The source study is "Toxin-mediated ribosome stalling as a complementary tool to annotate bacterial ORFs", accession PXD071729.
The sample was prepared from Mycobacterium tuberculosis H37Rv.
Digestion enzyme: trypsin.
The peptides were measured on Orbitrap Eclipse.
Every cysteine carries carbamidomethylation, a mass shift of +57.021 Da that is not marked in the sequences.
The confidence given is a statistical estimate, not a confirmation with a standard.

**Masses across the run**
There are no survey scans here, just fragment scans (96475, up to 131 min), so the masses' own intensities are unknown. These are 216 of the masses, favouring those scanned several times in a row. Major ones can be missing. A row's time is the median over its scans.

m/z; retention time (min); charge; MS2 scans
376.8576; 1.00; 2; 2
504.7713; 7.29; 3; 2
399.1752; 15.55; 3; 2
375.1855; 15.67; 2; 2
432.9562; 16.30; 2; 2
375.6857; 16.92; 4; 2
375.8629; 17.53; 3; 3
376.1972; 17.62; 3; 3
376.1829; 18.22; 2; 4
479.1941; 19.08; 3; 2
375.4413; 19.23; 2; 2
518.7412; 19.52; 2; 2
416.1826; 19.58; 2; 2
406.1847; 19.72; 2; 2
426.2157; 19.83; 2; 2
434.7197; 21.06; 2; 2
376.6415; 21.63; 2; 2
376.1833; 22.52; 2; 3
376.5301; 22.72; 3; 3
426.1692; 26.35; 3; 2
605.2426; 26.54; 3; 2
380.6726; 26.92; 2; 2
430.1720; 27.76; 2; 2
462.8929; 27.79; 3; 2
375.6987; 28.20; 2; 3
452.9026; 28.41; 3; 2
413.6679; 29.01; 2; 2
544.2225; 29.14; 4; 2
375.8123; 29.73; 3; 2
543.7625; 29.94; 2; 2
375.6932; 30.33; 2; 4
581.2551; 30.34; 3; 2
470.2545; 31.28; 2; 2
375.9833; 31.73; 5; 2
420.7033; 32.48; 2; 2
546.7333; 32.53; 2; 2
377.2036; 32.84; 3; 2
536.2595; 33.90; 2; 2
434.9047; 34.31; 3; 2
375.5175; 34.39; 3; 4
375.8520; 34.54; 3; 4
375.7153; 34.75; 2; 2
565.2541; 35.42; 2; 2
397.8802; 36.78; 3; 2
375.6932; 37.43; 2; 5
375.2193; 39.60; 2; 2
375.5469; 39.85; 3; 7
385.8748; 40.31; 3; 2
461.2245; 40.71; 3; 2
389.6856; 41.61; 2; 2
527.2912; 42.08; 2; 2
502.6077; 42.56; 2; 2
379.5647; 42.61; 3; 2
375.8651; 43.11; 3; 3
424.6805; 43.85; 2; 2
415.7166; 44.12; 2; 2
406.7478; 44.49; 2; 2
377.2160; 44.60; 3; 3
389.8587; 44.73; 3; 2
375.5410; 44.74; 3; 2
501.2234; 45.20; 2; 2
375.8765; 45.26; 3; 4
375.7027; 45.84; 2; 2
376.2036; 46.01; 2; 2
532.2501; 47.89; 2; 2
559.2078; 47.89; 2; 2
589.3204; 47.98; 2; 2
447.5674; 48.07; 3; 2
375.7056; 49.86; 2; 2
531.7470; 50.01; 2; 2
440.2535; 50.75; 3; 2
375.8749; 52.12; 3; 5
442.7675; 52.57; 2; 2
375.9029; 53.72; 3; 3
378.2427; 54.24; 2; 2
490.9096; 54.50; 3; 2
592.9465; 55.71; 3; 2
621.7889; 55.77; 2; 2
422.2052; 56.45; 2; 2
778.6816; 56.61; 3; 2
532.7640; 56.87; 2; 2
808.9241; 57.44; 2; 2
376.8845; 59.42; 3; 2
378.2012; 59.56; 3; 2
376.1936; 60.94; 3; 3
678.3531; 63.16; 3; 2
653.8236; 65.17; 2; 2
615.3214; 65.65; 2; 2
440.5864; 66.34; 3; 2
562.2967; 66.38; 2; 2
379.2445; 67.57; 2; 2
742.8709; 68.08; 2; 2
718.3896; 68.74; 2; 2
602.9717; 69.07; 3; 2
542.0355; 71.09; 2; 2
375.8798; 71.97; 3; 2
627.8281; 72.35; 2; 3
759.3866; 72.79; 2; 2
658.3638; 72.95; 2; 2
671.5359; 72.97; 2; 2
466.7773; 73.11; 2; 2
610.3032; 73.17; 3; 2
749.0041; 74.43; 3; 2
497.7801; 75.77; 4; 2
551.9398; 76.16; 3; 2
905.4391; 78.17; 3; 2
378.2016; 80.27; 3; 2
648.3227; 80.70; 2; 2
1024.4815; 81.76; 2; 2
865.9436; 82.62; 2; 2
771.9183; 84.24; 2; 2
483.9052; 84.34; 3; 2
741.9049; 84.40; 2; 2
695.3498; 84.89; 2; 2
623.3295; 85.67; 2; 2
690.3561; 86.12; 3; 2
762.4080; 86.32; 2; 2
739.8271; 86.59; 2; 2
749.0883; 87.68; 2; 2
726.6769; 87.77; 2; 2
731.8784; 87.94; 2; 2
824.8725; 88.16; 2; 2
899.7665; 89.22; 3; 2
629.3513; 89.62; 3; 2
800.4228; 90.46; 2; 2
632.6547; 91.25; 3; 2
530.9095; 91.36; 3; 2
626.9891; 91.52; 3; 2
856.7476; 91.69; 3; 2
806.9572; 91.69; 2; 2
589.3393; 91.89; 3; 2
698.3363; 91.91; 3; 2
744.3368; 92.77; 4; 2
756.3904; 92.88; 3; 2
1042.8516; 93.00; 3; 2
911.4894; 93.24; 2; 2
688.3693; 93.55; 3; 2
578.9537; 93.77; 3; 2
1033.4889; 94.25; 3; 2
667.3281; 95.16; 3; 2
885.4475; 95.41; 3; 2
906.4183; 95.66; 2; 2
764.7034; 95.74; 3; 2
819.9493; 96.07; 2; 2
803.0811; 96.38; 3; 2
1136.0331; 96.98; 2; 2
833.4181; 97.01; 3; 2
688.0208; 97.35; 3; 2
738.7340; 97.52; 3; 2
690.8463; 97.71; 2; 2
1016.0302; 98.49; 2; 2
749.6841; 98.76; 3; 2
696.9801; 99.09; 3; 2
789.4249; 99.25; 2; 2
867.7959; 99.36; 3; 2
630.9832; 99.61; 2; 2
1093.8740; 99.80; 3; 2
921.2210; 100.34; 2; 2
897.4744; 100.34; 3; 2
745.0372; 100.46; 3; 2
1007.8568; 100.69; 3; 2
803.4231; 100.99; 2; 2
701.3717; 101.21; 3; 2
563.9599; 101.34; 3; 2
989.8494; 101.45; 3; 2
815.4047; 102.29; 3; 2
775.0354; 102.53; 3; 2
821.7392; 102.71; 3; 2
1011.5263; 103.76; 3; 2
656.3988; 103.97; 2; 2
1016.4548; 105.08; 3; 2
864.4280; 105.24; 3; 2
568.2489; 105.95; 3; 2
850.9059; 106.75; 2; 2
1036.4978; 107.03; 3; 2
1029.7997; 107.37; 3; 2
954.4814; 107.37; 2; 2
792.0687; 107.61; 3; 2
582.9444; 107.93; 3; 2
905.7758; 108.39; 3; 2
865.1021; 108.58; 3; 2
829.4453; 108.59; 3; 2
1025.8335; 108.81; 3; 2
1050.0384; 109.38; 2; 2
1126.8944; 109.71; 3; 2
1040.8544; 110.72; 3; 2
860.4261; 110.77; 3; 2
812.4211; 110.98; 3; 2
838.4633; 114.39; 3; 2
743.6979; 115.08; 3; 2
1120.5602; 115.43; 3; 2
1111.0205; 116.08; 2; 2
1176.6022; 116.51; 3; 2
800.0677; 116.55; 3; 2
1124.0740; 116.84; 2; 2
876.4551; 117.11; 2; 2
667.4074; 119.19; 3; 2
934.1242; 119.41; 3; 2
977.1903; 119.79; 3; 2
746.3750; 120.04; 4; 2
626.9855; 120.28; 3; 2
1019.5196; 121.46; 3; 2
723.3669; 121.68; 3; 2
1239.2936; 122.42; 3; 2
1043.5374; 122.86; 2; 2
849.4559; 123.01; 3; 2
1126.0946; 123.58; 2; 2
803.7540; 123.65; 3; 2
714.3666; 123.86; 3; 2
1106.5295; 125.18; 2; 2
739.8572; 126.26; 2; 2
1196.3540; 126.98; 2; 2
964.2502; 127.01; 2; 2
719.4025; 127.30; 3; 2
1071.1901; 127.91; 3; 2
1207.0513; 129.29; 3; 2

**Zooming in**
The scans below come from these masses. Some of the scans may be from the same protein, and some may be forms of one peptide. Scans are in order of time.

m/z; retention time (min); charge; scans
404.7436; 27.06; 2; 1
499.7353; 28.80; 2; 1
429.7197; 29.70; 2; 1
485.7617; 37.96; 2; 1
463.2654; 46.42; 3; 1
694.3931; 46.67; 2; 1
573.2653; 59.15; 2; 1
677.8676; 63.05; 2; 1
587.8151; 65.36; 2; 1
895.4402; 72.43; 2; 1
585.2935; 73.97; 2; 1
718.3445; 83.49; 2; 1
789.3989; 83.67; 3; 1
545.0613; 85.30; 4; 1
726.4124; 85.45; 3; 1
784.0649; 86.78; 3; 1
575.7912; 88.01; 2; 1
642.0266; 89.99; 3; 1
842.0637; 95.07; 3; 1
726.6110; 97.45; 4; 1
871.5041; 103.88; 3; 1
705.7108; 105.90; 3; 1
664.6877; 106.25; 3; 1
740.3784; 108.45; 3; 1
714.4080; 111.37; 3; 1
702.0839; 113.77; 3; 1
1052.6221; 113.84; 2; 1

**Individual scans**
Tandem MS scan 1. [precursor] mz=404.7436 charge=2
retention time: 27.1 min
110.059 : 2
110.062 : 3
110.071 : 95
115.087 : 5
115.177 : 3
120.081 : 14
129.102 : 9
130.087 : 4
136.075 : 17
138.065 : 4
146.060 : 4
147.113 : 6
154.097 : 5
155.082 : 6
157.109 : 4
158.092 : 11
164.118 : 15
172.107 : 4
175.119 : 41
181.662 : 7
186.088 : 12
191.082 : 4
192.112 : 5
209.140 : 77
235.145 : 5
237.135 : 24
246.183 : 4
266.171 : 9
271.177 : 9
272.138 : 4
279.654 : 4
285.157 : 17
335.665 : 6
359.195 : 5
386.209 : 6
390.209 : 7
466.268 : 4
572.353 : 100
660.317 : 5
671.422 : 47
Labelled peaks:
175.119 y1 +R
572.353 y5
671.422 y6 +V
237.135 b2 +HV
157.109 y1-H2O
158.092 y1-NH3
271.177 y2-NH3
209.140 a2
186.088 internal GQ
285.157 internal VGQ
110.071 imm(H)
Interpretation: HVGQVLR
Reliability: very weak
Competing matches: n/a
From: Conserved protein (Rv0862c, O53874), if the peptide is right

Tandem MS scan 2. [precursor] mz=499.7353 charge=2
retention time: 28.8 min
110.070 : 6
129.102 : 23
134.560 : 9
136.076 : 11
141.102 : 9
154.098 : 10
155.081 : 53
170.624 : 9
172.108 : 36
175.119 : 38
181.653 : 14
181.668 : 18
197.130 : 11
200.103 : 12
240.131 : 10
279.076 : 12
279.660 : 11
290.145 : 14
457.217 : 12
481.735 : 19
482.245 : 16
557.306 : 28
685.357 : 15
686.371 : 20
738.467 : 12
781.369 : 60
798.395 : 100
Labelled peaks: -
Interpretation: not identified

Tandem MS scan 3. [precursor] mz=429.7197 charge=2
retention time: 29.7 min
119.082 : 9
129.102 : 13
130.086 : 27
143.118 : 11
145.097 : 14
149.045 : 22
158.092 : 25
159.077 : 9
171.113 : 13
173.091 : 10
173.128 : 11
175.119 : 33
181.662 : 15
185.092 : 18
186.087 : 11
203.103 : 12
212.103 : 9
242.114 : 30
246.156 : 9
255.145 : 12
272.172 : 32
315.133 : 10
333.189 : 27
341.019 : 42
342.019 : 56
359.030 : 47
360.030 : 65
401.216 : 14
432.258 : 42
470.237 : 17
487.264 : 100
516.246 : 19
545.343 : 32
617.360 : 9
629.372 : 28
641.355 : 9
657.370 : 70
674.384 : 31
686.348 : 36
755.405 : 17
Labelled peaks:
175.119 y1 +R
272.172 y2 +P
401.216 y3 +E
516.246 y4 +D
686.348 y6 +GI
173.091 b2 +AT
158.092 y1-NH3
255.145 y2-NH3
212.103 b3-H2O
145.097 a2
Interpretation: ATGIDEPR
Reliability: very strong
Competing matches: n/a
From: Conserved protein (Rv0862c, O53874)

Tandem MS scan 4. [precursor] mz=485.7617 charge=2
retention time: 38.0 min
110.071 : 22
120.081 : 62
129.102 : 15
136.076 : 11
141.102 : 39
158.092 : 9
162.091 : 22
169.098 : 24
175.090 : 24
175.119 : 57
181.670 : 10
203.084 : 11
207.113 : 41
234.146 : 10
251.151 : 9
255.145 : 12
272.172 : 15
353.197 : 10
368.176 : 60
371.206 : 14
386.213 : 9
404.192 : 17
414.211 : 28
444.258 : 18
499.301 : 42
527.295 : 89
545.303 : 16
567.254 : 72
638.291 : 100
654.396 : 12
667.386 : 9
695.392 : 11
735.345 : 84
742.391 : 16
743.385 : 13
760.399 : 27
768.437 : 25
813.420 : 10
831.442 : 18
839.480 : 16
Labelled peaks:
234.146 y2 +SK
371.206 y3 +H
654.396 y6 +GLL
768.437 y7 +N
839.480 y8 +A
203.084 b2 +MA
129.102 y1-H2O
353.197 y3-H2O
404.192 b8-NH3++
175.090 a2
110.071 imm(H)
Interpretation: MANGLLHSK
Reliability: strong
Competing matches: n/a
From: Probable fatty acid methyltransferase Rv3720 (Rv3720, O69687)

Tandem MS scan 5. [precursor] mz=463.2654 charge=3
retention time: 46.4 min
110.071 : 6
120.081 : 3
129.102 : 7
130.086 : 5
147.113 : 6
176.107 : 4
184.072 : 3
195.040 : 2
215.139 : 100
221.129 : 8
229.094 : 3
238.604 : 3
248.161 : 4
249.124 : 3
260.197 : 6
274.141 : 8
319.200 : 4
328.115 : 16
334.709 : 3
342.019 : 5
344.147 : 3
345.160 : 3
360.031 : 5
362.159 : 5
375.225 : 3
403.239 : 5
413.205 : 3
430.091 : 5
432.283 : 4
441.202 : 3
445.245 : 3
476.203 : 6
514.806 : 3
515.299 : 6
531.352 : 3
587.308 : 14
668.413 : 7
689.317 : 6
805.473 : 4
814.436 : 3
Labelled peaks:
147.113 y1 +K
248.161 y2 +T
319.200 y3 +A
432.283 y4 +L
531.352 y5 +V
668.413 y6 +H
334.709 y6++
805.473 y7 +H
403.239 y7++
229.094 b2 +NN
129.102 y1-H2O
130.086 y1-NH3
514.806 y9-H2O++
515.299 y9-NH3++
110.071 imm(H)
Interpretation: NNLQLHHVLATK
Reliability: very strong
Competing matches: n/a
From: Probable fatty acid methyltransferase Rv3720 (Rv3720, O69687)

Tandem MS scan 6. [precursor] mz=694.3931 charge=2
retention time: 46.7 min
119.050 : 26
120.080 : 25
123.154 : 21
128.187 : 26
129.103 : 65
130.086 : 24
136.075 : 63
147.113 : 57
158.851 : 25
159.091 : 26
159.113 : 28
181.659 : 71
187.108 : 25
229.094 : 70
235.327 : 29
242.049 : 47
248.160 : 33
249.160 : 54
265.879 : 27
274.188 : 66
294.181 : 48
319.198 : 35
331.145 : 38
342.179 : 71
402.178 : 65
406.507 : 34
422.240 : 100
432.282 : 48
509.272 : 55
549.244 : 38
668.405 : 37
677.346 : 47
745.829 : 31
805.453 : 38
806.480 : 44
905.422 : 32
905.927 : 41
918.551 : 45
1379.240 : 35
Same neutral mass as scan 5, at another charge and at about the same time. Shared peaks include scan 5's b2, y1, y2, y3, y4 and y6.
Labelled peaks:
147.113 y1 +K
248.160 y2 +T
319.198 y3 +A
432.282 y4 +L
668.405 y6 +HV
918.551 y8 +LH
229.094 b2 +NN
342.179 b3 +L
129.103 y1-H2O
130.086 y1-NH3
Interpretation: NNLQLHHVLATK
Reliability: very strong
Competing matches: n/a
From: Probable fatty acid methyltransferase Rv3720 (Rv3720, O69687)

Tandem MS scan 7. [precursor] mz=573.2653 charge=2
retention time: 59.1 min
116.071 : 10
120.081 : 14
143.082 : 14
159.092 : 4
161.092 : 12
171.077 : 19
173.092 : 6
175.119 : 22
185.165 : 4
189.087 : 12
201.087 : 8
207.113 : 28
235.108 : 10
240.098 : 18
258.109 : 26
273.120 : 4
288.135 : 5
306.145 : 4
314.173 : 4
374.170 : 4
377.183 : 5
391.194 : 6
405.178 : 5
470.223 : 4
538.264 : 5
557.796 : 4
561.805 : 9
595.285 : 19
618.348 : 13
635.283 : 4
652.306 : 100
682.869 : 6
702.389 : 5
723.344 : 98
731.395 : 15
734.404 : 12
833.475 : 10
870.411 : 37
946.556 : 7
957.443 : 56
Labelled peaks:
175.119 y1 +R
391.194 y3 +TD
538.264 y4 +F
595.285 y5 +G
652.306 y6 +G
723.344 y7 +A
870.411 y8 +F
957.443 y9 +S
189.087 b2 +ST
273.120 y2-NH3
374.170 y3-NH3
635.283 y6-NH3
470.223 y9-H2O++
171.077 b2-H2O
258.109 b3-H2O
405.178 b4-H2O
161.092 a2
207.113 internal SF-CO
235.108 internal SF
288.135 internal SFA-H2O
306.145 internal SFA
120.081 imm(F)
Interpretation: STSFAGGFTDR
Reliability: very strong
Competing matches: n/a
From: Probable fatty acid methyltransferase Rv3720 (Rv3720, O69687)
Likely also present: AEIVNTLTASK/2 at m/z 573.82, with b2 201.087, b3 314.173, y7 734.404, y8 833.475, y9 946.556

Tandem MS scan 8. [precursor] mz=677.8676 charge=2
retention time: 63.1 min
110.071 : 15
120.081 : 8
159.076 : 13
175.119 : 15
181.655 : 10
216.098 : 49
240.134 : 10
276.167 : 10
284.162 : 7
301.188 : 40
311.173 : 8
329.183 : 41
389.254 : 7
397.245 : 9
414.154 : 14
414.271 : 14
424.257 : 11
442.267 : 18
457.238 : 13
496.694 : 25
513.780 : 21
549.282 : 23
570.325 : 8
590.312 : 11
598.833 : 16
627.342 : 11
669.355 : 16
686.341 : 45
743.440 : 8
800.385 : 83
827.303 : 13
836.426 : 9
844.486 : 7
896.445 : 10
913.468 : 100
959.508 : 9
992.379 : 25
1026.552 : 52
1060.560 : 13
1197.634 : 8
Labelled peaks:
175.119 y1 +R
276.167 y2 +T
389.254 y3 +I
549.282 y4 +C
686.341 y5 +H
800.385 y6 +N
913.468 y7 +L
457.238 y7++
1026.552 y8 +L
513.780 y8++
570.325 y9++ +L
598.833 y10++ +G
627.342 y11++ +G
159.076 b2 +TG
216.098 b3 +G
329.183 b4 +L
442.267 b5 +L
896.445 y7-NH3
311.173 b4-H2O
424.257 b5-H2O
301.188 a4
414.271 a5
669.355 p-NH3++
110.071 imm(H)
Interpretation: TGGLLLNHCITR
Reliability: very strong
Competing matches: n/a
From: Probable fatty acid methyltransferase Rv3720 (Rv3720, O69687)
Likely also present: HAGQDLTLHTDTPSTIAVR/3 at m/z 678.35, with y7 743.440, b8 836.426, y8 844.486, y10 1060.560

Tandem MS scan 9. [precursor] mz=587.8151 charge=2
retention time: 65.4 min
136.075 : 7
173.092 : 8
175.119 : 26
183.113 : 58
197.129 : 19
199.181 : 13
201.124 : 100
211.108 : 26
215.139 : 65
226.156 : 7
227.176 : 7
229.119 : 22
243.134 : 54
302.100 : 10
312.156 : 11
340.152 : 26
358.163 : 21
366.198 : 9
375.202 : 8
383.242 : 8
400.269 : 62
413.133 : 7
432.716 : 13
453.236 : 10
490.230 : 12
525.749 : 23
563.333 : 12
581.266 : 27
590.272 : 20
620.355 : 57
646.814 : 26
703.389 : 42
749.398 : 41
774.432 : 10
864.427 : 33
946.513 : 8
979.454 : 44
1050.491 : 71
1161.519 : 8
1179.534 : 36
Labelled peaks:
175.119 y1 +R
703.389 y6
774.432 y7 +A
946.513 y9 +TA
229.119 b2 +EV
211.108 b2-H2O
312.156 b3-H2O
201.124 a2
Interpretation: EVTAAPFANVR
Reliability: moderate
Competing matches: n/a
From: Conserved protein (Rv0862c, O53874), if the peptide is right
Likely also present: EVEILEADDEGYPKR/3 at m/z 588.29, with b3 358.163, y3 400.269, y4 563.333, y5 620.355, y6 749.398, y7 864.427, y8 979.454, y9 1050.491, y10 1179.534

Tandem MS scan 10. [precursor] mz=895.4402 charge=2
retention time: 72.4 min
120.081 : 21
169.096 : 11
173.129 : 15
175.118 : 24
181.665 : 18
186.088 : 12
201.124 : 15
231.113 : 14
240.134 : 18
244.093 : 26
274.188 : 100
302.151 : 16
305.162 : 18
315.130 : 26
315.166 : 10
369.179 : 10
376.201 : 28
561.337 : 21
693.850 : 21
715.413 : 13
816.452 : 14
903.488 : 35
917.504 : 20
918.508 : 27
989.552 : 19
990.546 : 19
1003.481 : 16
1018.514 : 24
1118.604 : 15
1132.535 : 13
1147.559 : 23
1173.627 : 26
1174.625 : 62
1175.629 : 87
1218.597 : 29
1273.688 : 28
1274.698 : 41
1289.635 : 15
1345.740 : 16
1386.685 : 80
Labelled peaks:
175.118 y1 +R
274.188 y2 +V
715.413 y7
816.452 y8 +T
903.488 y9 +S
1018.514 y10 +D
1147.559 y11 +E
1218.597 y12 +A
1289.635 y13 +A
1386.685 y14 +P
693.850 y14++
186.088 b3 +GAG
240.134 internal APA
369.179 internal PAAE
120.081 imm(F)
Interpretation: GAGFAPAAEDSTGAVVDVR
Reliability: very strong
Competing matches: n/a
From: Conserved protein (Rv0862c, O53874)
Likely also present: TVNEAVGQAGALDTTLAR/2 at m/z 893.97, with b2 201.124, b3 315.166, y5 561.337, y9 917.504, y12 1173.627

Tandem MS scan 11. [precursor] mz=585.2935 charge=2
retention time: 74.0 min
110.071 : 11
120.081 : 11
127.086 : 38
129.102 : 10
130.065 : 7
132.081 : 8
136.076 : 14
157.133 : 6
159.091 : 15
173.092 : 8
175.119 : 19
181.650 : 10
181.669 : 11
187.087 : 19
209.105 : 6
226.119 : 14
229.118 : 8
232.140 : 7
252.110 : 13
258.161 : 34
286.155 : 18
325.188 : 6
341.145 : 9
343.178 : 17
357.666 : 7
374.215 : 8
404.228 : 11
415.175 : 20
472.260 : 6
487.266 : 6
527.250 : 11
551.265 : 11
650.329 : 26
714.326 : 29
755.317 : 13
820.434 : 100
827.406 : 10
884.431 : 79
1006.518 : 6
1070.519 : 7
Labelled peaks:
175.119 y1 +R
404.228 y4 +AAS
551.265 y5 +M(ox)
714.326 y6 +Y
357.666 y6++
827.406 y7 +L
884.431 y8 +G
1070.519 y9 +W
286.155 b2 +VW
343.178 b3 +G
487.266 y5-CH4SO
650.329 y6-CH4SO
820.434 y8-CH4SO
1006.518 y9-CH4SO
527.250 y9-NH3++
258.161 a2
136.076 imm(Y)
159.091 imm(W)
Interpretation: VWGLYM(ox)AASR
Reliability: very strong
Competing matches: n/a
From: Probable fatty acid methyltransferase Rv3720 (Rv3720, O69687)

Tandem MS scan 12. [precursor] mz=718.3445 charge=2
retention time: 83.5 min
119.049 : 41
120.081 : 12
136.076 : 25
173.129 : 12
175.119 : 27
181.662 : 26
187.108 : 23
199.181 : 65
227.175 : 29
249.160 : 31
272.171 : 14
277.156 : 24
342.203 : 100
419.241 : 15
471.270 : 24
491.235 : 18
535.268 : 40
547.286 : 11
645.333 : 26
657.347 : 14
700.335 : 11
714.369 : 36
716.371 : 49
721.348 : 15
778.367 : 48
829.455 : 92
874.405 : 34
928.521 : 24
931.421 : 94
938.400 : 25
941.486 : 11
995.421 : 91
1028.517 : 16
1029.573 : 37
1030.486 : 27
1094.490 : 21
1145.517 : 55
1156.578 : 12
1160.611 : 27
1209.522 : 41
Labelled peaks:
175.119 y1 +R
535.268 y5
721.348 y6 +W
778.367 y7 +G
938.400 y8 +C
995.421 y9 +G
1094.490 y10 +V
1209.522 y11 +D
227.175 b2 +LL
342.203 b3 +D
471.270 y5-CH4SO
657.347 y6-CH4SO
714.369 y7-CH4SO
874.405 y8-CH4SO
931.421 y9-CH4SO
1030.486 y10-CH4SO
1145.517 y11-CH4SO
199.181 a2
Interpretation: LLDVGCGWGGM(ox)VR
Reliability: very strong
Competing matches: n/a
From: Probable fatty acid methyltransferase Rv3720 (Rv3720, O69687)
Likely also present: YLMTVIATASNPR/2 at m/z 718.88, with y2 272.171, b2 277.156, y6 645.333, y7 716.371, y8 829.455, y9 928.521, y10 1029.573, y11 1160.611

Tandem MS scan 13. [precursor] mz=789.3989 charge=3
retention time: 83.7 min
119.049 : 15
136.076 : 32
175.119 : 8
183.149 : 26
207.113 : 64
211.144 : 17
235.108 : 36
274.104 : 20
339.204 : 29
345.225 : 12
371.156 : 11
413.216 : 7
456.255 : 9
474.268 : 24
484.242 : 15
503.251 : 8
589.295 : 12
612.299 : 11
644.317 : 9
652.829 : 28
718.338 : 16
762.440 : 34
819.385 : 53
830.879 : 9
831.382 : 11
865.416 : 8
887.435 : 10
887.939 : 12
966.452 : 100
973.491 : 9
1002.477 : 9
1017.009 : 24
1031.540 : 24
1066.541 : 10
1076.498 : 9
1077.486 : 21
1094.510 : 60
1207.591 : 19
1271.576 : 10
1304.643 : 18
Labelled peaks:
762.440 y6
1031.540 y9 +PGD
973.491 y18++
1017.009 y19++ +S
1066.541 y20++ +V
235.108 b2 +AY
207.113 a2
503.251 internal PYEL
136.076 imm(Y)
Interpretation: AYVSGDLQAHGVHPGDPYELLK
Reliability: weak
Competing matches: n/a
From: Probable fatty acid methyltransferase Rv3720 (Rv3720, O69687), if the peptide is right
Likely also present: TGDPLQFTEDEGIR/2 at m/z 789.38, with y1 175.119, b3 274.104, y3 345.225, b4 371.156, y4 474.268, b5 484.242, y5 589.295, b6 612.299, y6 718.338, y7 819.385, y8 966.452, y9 1094.510, y10 1207.591, y11 1304.643

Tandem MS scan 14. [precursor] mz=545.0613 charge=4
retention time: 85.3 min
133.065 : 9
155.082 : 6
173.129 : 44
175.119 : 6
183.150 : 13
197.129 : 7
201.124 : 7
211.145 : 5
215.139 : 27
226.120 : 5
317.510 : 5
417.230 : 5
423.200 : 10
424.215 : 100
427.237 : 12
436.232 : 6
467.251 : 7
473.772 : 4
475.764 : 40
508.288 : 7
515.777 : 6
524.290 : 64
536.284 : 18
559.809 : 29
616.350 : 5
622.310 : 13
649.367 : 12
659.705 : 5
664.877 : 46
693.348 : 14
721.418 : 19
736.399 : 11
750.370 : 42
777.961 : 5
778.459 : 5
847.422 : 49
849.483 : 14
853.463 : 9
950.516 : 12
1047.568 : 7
Labelled peaks:
175.119 y1 +R
853.463 y7
427.237 y7++
950.516 y8 +P
475.764 y8++
317.510 y8+++
1047.568 y9 +P
524.290 y9++
559.809 y10++ +A
616.350 y11++ +I
664.877 y12++ +P
721.418 y13++ +L
777.961 y14++ +I
659.705 y18+++
201.124 b2 +SI
736.399 b7
849.483 b8 +L
473.772 b9++ +P
467.251 y8-NH3++
515.777 y9-NH3++
173.129 a2
183.150 internal LP-CO
211.145 internal LP
226.120 internal PQ
423.200 internal GVEH
778.459 y14++ M+1
Interpretation: SIGVEHILPIAPPPQEARPR
Reliability: very strong
Competing matches: n/a
From: Probable fatty acid methyltransferase Rv3720 (Rv3720, O69687)
Likely also present: ELPGAWNFR/2 at m/z 545.28, with y3 436.232, y4 622.310, y5 693.348, y6 750.370, y7 847.422

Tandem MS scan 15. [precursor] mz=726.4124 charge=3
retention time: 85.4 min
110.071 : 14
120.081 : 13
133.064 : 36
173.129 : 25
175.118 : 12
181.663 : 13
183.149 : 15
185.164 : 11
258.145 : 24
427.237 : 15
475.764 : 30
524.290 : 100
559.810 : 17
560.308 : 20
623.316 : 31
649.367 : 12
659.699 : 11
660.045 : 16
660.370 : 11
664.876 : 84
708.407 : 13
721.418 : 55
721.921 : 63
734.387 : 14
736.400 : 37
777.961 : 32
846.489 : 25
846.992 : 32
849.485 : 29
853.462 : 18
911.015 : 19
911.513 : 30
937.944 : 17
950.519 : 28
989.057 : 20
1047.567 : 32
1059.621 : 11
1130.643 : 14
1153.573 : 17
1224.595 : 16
Same neutral mass as scan 14, in a different charge state and at about the same time. Recurring here: scan 14's y8, y8++, y9, y9++, y10++, y12++, y13++ and y14++.
Labelled peaks:
175.118 y1 +R
853.462 y7
427.237 y7++
950.519 y8 +P
475.764 y8++
1047.567 y9 +P
524.290 y9++
559.810 y10++ +A
664.876 y12++ +PI
721.418 y13++ +L
777.961 y14++ +I
846.489 y15++ +H
911.015 y16++ +E
989.057 y18++ +GV
258.145 b3 +SIG
623.316 b6 +VEH
736.400 b7 +I
849.485 b8 +L
1059.621 b10 +PI
173.129 a2
708.407 a7
110.071 imm(H)
560.308 y10++ M+1
721.921 y13++ M+1
846.992 y15++ M+1
911.513 y16++ M+1
Interpretation: SIGVEHILPIAPPPQEARPR
Reliability: very strong
Competing matches: n/a
From: Probable fatty acid methyltransferase Rv3720 (Rv3720, O69687)

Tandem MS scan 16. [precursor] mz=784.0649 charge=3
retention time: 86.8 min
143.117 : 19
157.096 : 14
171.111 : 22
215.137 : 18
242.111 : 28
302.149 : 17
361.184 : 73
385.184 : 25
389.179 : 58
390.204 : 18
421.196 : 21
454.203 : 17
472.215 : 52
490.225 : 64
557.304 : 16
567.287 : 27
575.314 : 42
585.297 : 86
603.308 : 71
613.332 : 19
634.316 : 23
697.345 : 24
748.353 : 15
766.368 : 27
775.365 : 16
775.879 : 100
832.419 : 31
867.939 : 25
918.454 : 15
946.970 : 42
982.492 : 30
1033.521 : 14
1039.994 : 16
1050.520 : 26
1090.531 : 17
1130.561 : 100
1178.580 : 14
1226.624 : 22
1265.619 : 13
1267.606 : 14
Labelled peaks:
1033.521 y10
1130.561 y11 +P
1267.606 y12 +H
634.316 y12++
775.879 y14++ +PW
832.419 y15++ +L
867.939 y16++ +A
918.454 y17++ +T
946.970 y18++ +G
982.492 y19++ +A
1039.994 y20++ +D
1090.531 y21++ +T
171.111 b2 +VA
389.179 y4-NH3
143.117 a2
421.196 internal PWH
Interpretation: VATDAGTALPWHPGQVTLEGSSR
Reliability: strong
Competing matches: n/a
From: Conserved protein (Rv0862c, O53874)

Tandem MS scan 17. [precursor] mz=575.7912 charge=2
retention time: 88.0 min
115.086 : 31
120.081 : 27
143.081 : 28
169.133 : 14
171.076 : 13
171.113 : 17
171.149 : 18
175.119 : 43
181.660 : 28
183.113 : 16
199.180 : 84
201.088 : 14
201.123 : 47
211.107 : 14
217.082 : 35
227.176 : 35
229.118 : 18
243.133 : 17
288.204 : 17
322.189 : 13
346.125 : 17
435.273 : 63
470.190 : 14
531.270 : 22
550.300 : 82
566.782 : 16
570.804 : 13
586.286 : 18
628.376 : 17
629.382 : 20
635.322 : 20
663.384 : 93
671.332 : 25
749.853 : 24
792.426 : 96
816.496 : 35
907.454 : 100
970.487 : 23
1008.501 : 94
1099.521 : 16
Labelled peaks:
175.119 y1 +R
288.204 y2 +L
435.273 y3 +F
550.300 y4 +D
663.384 y5 +L
792.426 y6 +E
907.454 y7 +D
1008.501 y8 +T
143.081 b2 +AA
531.270 y9-H2O++
470.190 b5-H2O
115.086 a2
566.782 p-H2O++
201.123 internal LD-CO
217.082 internal TD
229.118 internal LD
243.133 internal EL
346.125 internal TDE
120.081 imm(F)
Interpretation: AATDELDFLR
Reliability: very strong
Competing matches: n/a
From: Conserved protein (Rv0862c, O53874)

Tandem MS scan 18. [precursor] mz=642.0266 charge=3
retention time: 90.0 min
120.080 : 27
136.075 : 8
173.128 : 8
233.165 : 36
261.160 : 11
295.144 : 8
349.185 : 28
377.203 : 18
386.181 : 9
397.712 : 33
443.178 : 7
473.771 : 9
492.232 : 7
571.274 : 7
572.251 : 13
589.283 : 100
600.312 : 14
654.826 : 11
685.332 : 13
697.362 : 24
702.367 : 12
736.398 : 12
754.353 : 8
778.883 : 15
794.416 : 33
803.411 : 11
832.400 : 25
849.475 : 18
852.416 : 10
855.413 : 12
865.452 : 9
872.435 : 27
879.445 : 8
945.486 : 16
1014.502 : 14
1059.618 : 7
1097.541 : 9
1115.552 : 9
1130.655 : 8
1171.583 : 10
Relative to scan 15, the neutral mass is about 253.16 Da lighter. Shared peaks include that scan's b7, b8 and b10. Shifted by that mass, divided by the ion's charge: that scan's y7 to 600.312 (y5 here), y8 to 697.362 (y6 here), y8++ to 349.185 (y6++ here), y9 to 794.416 (y7 here), y9++ to 397.712 (y7++ here).
Labelled peaks:
600.312 y5
697.362 y6 +P
349.185 y6++
794.416 y7 +P
397.712 y7++
865.452 y8 +A
736.398 b7
849.475 b8 +L
473.771 b9++ +P
1059.618 b10 +I
1130.655 b11 +A
173.128 a2
Interpretation: SIGVEHILPIAPPPQEAR
Reliability: strong
Competing matches: n/a
From: Probable fatty acid methyltransferase Rv3720 (Rv3720, O69687)

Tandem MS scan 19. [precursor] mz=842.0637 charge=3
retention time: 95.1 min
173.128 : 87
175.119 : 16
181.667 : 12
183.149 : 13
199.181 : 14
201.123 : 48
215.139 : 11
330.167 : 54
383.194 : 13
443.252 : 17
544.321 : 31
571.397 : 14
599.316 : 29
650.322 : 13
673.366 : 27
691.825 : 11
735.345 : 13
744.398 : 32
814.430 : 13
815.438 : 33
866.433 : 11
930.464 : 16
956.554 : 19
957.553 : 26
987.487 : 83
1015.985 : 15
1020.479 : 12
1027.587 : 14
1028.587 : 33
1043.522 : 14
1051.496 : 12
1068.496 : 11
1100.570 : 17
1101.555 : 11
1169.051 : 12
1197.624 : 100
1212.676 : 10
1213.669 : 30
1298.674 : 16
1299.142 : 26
Labelled peaks:
175.119 y1 +R
987.487 y18++
1015.985 y19++ +G
1051.496 y20++ +A
Interpretation: STSFAGGFTDRYVFPDGELTGSGR
Reliability: weak
Competing matches: n/a
From: Probable fatty acid methyltransferase Rv3720 (Rv3720, O69687), if the peptide is right
Likely also present: SLELAGLSPADIDHVNAHGTATPIGDAAEANAIR/4 at m/z 842.68, with b2 201.123, b3 330.167, b4 443.252, y5 544.321, y6 673.366, y7 744.398, y8 815.438, y9 930.464, y11 1100.570, y12 1197.624, y13 1298.674

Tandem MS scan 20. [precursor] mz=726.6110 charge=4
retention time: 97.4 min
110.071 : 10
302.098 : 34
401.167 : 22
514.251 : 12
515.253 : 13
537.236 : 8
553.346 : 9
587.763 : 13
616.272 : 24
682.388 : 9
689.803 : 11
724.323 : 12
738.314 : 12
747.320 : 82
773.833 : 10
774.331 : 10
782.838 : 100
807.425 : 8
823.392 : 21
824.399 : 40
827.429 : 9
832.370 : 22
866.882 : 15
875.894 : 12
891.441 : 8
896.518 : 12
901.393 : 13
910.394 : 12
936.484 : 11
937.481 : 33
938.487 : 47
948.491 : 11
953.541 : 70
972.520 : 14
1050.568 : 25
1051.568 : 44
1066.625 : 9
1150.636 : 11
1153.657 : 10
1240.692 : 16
Labelled peaks:
553.346 y5
682.388 y6 +E
896.518 y8 +LT
953.541 y9 +G
1066.625 y10 +I
1153.657 y11 +S
1240.692 y12 +S
537.236 b9++
587.763 b10++ +T
616.272 b11++ +G
689.803 b12++ +F
747.320 b13++ +D
782.838 b14++ +A
832.370 b15++ +V
875.894 b16++ +S
738.314 b13-H2O++
773.833 b14-H2O++
866.882 b16-H2O++
910.394 b17-H2O++
110.071 imm(H)
774.331 b14-H2O++ M+1
Interpretation: HSDYRDVAETGFDAVSSIGLTEHIGVK
Reliability: very strong
Competing matches: n/a
From: Probable fatty acid methyltransferase Rv3720 (Rv3720, O69687)
Likely also present: DGEVLIVDEFTGR/2 at m/z 725.37, with b3 302.098, b4 401.167, b5 514.251, y6 724.323, y7 823.392, y8 936.484

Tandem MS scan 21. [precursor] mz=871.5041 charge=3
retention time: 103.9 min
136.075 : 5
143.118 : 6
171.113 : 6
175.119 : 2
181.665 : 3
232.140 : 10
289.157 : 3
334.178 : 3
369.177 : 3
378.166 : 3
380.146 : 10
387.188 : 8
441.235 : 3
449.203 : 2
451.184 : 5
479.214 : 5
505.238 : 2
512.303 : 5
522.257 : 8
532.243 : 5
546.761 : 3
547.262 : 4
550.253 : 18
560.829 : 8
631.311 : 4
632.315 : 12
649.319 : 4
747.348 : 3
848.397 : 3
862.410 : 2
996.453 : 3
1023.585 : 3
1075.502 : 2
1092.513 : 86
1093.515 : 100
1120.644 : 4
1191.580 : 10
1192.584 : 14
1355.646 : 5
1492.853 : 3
Labelled peaks:
175.119 y1 +R
1023.585 y11
512.303 y11++
1120.644 y12 +P
560.829 y12++
Interpretation: LTQLLELRPDLAQPPPGSIAALAAR as its M+1 isotope
Reliability: very weak
Competing matches: n/a
From: Conserved protein (Rv0862c, O53874), if the peptide is right

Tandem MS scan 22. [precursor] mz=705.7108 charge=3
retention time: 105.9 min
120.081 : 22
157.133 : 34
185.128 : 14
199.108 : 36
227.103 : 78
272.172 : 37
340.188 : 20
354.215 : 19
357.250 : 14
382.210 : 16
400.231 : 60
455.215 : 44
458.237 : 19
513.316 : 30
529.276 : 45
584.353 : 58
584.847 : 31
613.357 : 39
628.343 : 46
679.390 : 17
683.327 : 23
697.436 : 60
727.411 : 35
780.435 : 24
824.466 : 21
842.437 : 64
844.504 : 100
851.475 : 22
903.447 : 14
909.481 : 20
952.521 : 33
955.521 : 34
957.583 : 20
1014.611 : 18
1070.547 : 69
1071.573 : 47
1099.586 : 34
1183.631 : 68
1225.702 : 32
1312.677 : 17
Labelled peaks:
357.250 y3 +PLK
679.390 y6 +GQH
780.435 y7 +T
851.475 y8 +A
952.521 y9 +T
1099.586 y10 +F
903.447 b8
382.210 y7-NH3++
120.081 imm(F)
Interpretation: LSM(ox)AEILEIFTATGQHPLK
Reliability: strong
Competing matches: n/a
From: Probable fatty acid methyltransferase Rv3720 (Rv3720, O69687)
Likely also present: AIGPGGLFLALPGAR/2 at m/z 705.42, with b2 185.128, y4 400.231, y5 513.316, y6 584.353, y7 697.436, y8 844.504, y9 957.583, y10 1014.611, y13 1225.702

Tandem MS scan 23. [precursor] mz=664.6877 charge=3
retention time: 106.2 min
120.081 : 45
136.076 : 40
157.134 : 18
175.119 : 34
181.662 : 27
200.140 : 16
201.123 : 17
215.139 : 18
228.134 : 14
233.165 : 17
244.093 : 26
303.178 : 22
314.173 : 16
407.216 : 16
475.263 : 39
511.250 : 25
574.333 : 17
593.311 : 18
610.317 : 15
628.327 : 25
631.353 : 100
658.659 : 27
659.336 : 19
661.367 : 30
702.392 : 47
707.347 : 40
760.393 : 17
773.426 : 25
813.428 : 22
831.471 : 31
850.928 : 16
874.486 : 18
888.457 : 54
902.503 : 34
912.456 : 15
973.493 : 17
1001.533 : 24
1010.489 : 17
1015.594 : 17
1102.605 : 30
Labelled peaks:
175.119 y1 +R
303.178 y2 +Q
475.263 y4 +AT
574.333 y5 +V
631.353 y6 +G
702.392 y7 +A
773.426 y8 +A
888.457 y9 +D
1001.533 y10 +L
244.093 b2 +DQ
628.327 b6
511.250 b5-H2O
610.317 b6-H2O
973.493 b9-H2O
201.123 internal IS
215.139 internal TL
228.134 internal AGV
136.076 imm(Y)
Interpretation: DQATLVISYLDAAGVATQR
Reliability: very strong
Competing matches: n/a
From: Conserved protein (Rv0862c, O53874)

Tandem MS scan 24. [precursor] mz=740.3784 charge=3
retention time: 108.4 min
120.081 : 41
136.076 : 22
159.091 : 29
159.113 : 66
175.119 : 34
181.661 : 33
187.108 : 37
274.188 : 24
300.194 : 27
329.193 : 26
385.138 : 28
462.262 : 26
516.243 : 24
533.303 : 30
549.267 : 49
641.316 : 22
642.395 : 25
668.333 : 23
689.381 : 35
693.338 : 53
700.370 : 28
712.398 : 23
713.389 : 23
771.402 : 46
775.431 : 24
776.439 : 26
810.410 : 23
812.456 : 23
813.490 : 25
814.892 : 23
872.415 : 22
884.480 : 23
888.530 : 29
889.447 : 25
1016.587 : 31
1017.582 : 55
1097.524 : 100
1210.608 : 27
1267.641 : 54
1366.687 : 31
Labelled peaks:
175.119 y1 +R
516.243 y4 +PDE
700.370 y6 +AL
771.402 y7 +A
884.480 y8 +L
159.091 imm(W)
Interpretation: TEHTPDIPLGSWLAALPDER as its M+1 isotope
Reliability: strong
Competing matches: n/a
From: Conserved protein (Rv0862c, O53874)

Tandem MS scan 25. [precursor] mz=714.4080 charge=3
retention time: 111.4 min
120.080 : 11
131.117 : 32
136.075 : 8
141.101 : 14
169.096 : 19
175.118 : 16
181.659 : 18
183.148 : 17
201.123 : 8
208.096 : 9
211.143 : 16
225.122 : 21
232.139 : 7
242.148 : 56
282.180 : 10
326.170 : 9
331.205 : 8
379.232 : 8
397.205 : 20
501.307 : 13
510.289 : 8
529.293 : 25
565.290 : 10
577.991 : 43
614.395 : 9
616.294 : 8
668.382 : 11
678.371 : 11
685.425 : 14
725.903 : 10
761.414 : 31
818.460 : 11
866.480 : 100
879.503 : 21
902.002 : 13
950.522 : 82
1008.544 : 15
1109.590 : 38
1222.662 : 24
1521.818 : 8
Labelled peaks:
175.118 y1 +R
232.139 y2 +G
331.205 y3 +V
501.307 y5 +GL
614.395 y6 +L
685.425 y7 +A
879.503 y9 +GH
1008.544 y10 +E
1109.590 y11 +T
1222.662 y12 +L
668.382 y13++ +L
725.903 y14++ +D
1521.818 y15 +A
761.414 y15++
866.480 y17++ +PI
902.002 y18++ +A
950.522 y19++ +P
242.148 b2 +LQ
225.122 b2-NH3
141.101 internal PA-CO
169.096 internal PA
183.148 internal PI-CO
211.143 internal PI
282.180 internal API
379.232 internal PAPI
397.205 internal PIAD
510.289 internal PIADL
565.290 internal PAPIAD
Interpretation: LQPAPIADLLTEGHALGLVGR
Reliability: very strong
Competing matches: n/a
From: Conserved protein (Rv0862c, O53874)

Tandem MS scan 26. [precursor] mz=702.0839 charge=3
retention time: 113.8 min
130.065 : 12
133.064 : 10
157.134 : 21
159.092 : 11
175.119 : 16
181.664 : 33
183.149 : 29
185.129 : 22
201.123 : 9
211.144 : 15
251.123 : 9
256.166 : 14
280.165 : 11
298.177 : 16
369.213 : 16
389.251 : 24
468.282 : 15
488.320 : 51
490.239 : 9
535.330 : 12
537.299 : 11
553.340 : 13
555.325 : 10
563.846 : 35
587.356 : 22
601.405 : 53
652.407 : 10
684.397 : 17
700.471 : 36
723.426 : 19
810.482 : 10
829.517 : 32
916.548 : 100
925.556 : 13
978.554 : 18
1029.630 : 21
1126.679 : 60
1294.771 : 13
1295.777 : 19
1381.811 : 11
Labelled peaks:
175.119 y1 +R
389.251 y3 +TL
488.320 y4 +V
601.405 y5 +L
700.471 y6 +V
829.517 y7 +E
916.548 y8 +S
1029.630 y9 +I
1126.679 y10 +P
563.846 y10++
1294.771 y12 +PA
1381.811 y13 +S
185.129 b2 +AL
256.166 b3 +A
553.340 b6 +PTV
810.482 b9 +AVS
978.554 b11 +PA
535.330 b6-H2O
157.134 a2
183.149 internal PI-CO
201.123 internal TV
211.144 internal PI
280.165 internal PTV-H2O
298.177 internal PTV
369.213 internal APTV
468.282 internal PTVAV
1295.777 y12 M+1
Interpretation: ALAPTVAVSPAPISEVLVTLR
Reliability: very strong
Competing matches: n/a
From: Conserved protein (Rv0862c, O53874)

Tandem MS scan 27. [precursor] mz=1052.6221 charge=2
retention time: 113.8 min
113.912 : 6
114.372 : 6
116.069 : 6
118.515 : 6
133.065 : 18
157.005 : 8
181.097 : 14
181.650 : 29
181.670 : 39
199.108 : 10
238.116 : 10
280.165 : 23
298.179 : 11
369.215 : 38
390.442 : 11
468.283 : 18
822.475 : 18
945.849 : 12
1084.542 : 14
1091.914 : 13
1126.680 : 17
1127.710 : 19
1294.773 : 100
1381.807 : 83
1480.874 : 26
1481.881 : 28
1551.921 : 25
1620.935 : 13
The same neutral mass as scan 26, at another charge and at about the same time. Recurring here: that scan's y10, y12 and y13.
Labelled peaks:
1126.680 y10
1294.773 y12 +PA
1381.807 y13 +S
1480.874 y14 +V
1551.921 y15 +A
181.097 internal PT-H2O
199.108 internal PT
280.165 internal PTV-H2O
298.179 internal PTV
369.215 internal APTV
468.283 internal PTVAV
1481.881 y14 M+1
Interpretation: ALAPTVAVSPAPISEVLVTLR
Reliability: strong
Competing matches: n/a
From: Conserved protein (Rv0862c, O53874)

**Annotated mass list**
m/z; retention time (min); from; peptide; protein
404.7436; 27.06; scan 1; HVGQVLR (only a guess); Conserved protein (O53874), if the peptide is right
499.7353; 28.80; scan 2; unknown; -
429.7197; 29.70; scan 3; ATGIDEPR; Conserved protein (O53874)
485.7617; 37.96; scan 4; MANGLLHSK; Rv3720
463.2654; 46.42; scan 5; NNLQLHHVLATK; Rv3720
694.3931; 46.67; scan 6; NNLQLHHVLATK; Rv3720
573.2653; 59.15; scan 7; STSFAGGFTDR; Rv3720
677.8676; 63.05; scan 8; TGGLLLNHCITR; Rv3720
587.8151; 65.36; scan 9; EVTAAPFANVR (uncertain); Conserved protein (O53874), if the peptide is right
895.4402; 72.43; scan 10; GAGFAPAAEDSTGAVVDVR; Conserved protein (O53874)
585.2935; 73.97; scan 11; VWGLYM(ox)AASR; Rv3720
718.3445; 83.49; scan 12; LLDVGCGWGGM(ox)VR; Rv3720
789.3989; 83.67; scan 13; AYVSGDLQAHGVHPGDPYELLK (uncertain); Rv3720, if the peptide is right
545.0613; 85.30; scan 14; SIGVEHILPIAPPPQEARPR; Rv3720
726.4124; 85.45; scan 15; SIGVEHILPIAPPPQEARPR; Rv3720
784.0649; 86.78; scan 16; VATDAGTALPWHPGQVTLEGSSR; Conserved protein (O53874)
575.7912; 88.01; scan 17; AATDELDFLR; Conserved protein (O53874)
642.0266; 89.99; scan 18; SIGVEHILPIAPPPQEAR; Rv3720
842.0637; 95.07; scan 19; STSFAGGFTDRYVFPDGELTGSGR (uncertain); Rv3720, if the peptide is right
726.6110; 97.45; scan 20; HSDYRDVAETGFDAVSSIGLTEHIGVK; Rv3720
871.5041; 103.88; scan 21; LTQLLELRPDLAQPPPGSIAALAAR as its M+1 isotope (only a guess); Conserved protein (O53874), if the peptide is right
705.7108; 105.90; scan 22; LSM(ox)AEILEIFTATGQHPLK; Rv3720
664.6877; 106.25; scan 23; DQATLVISYLDAAGVATQR; Conserved protein (O53874)
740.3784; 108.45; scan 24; TEHTPDIPLGSWLAALPDER as its M+1 isotope; Conserved protein (O53874)
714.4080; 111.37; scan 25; LQPAPIADLLTEGHALGLVGR; Conserved protein (O53874)
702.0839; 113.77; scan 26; ALAPTVAVSPAPISEVLVTLR; Conserved protein (O53874)
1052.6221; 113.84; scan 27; ALAPTVAVSPAPISEVLVTLR; Conserved protein (O53874)

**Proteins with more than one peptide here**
- Scans 3, 10, 16, 17, 23, 24, 25, 26 and 27: 8 peptides of Conserved protein (Rv0862c, O53874). These scans cover residues 2-21, 55-64, 120-142, 285-292, 420-440, 599-638 and 699-717 of its 756 residues. Scans 1, 9 and 21 may belong here too.
- Scans 4, 5, 6, 7, 8, 11, 12, 14, 15, 18, 20 and 22: 10 peptides of Probable fatty acid methyltransferase Rv3720 (Rv3720, O69687). These scans cover residues 6-24, 108-127, 131-139, 202-214, 253-279, 294-305, 310-320, 384-393 and 399-410 of its 427 residues. Scans 13 and 19 may belong here too.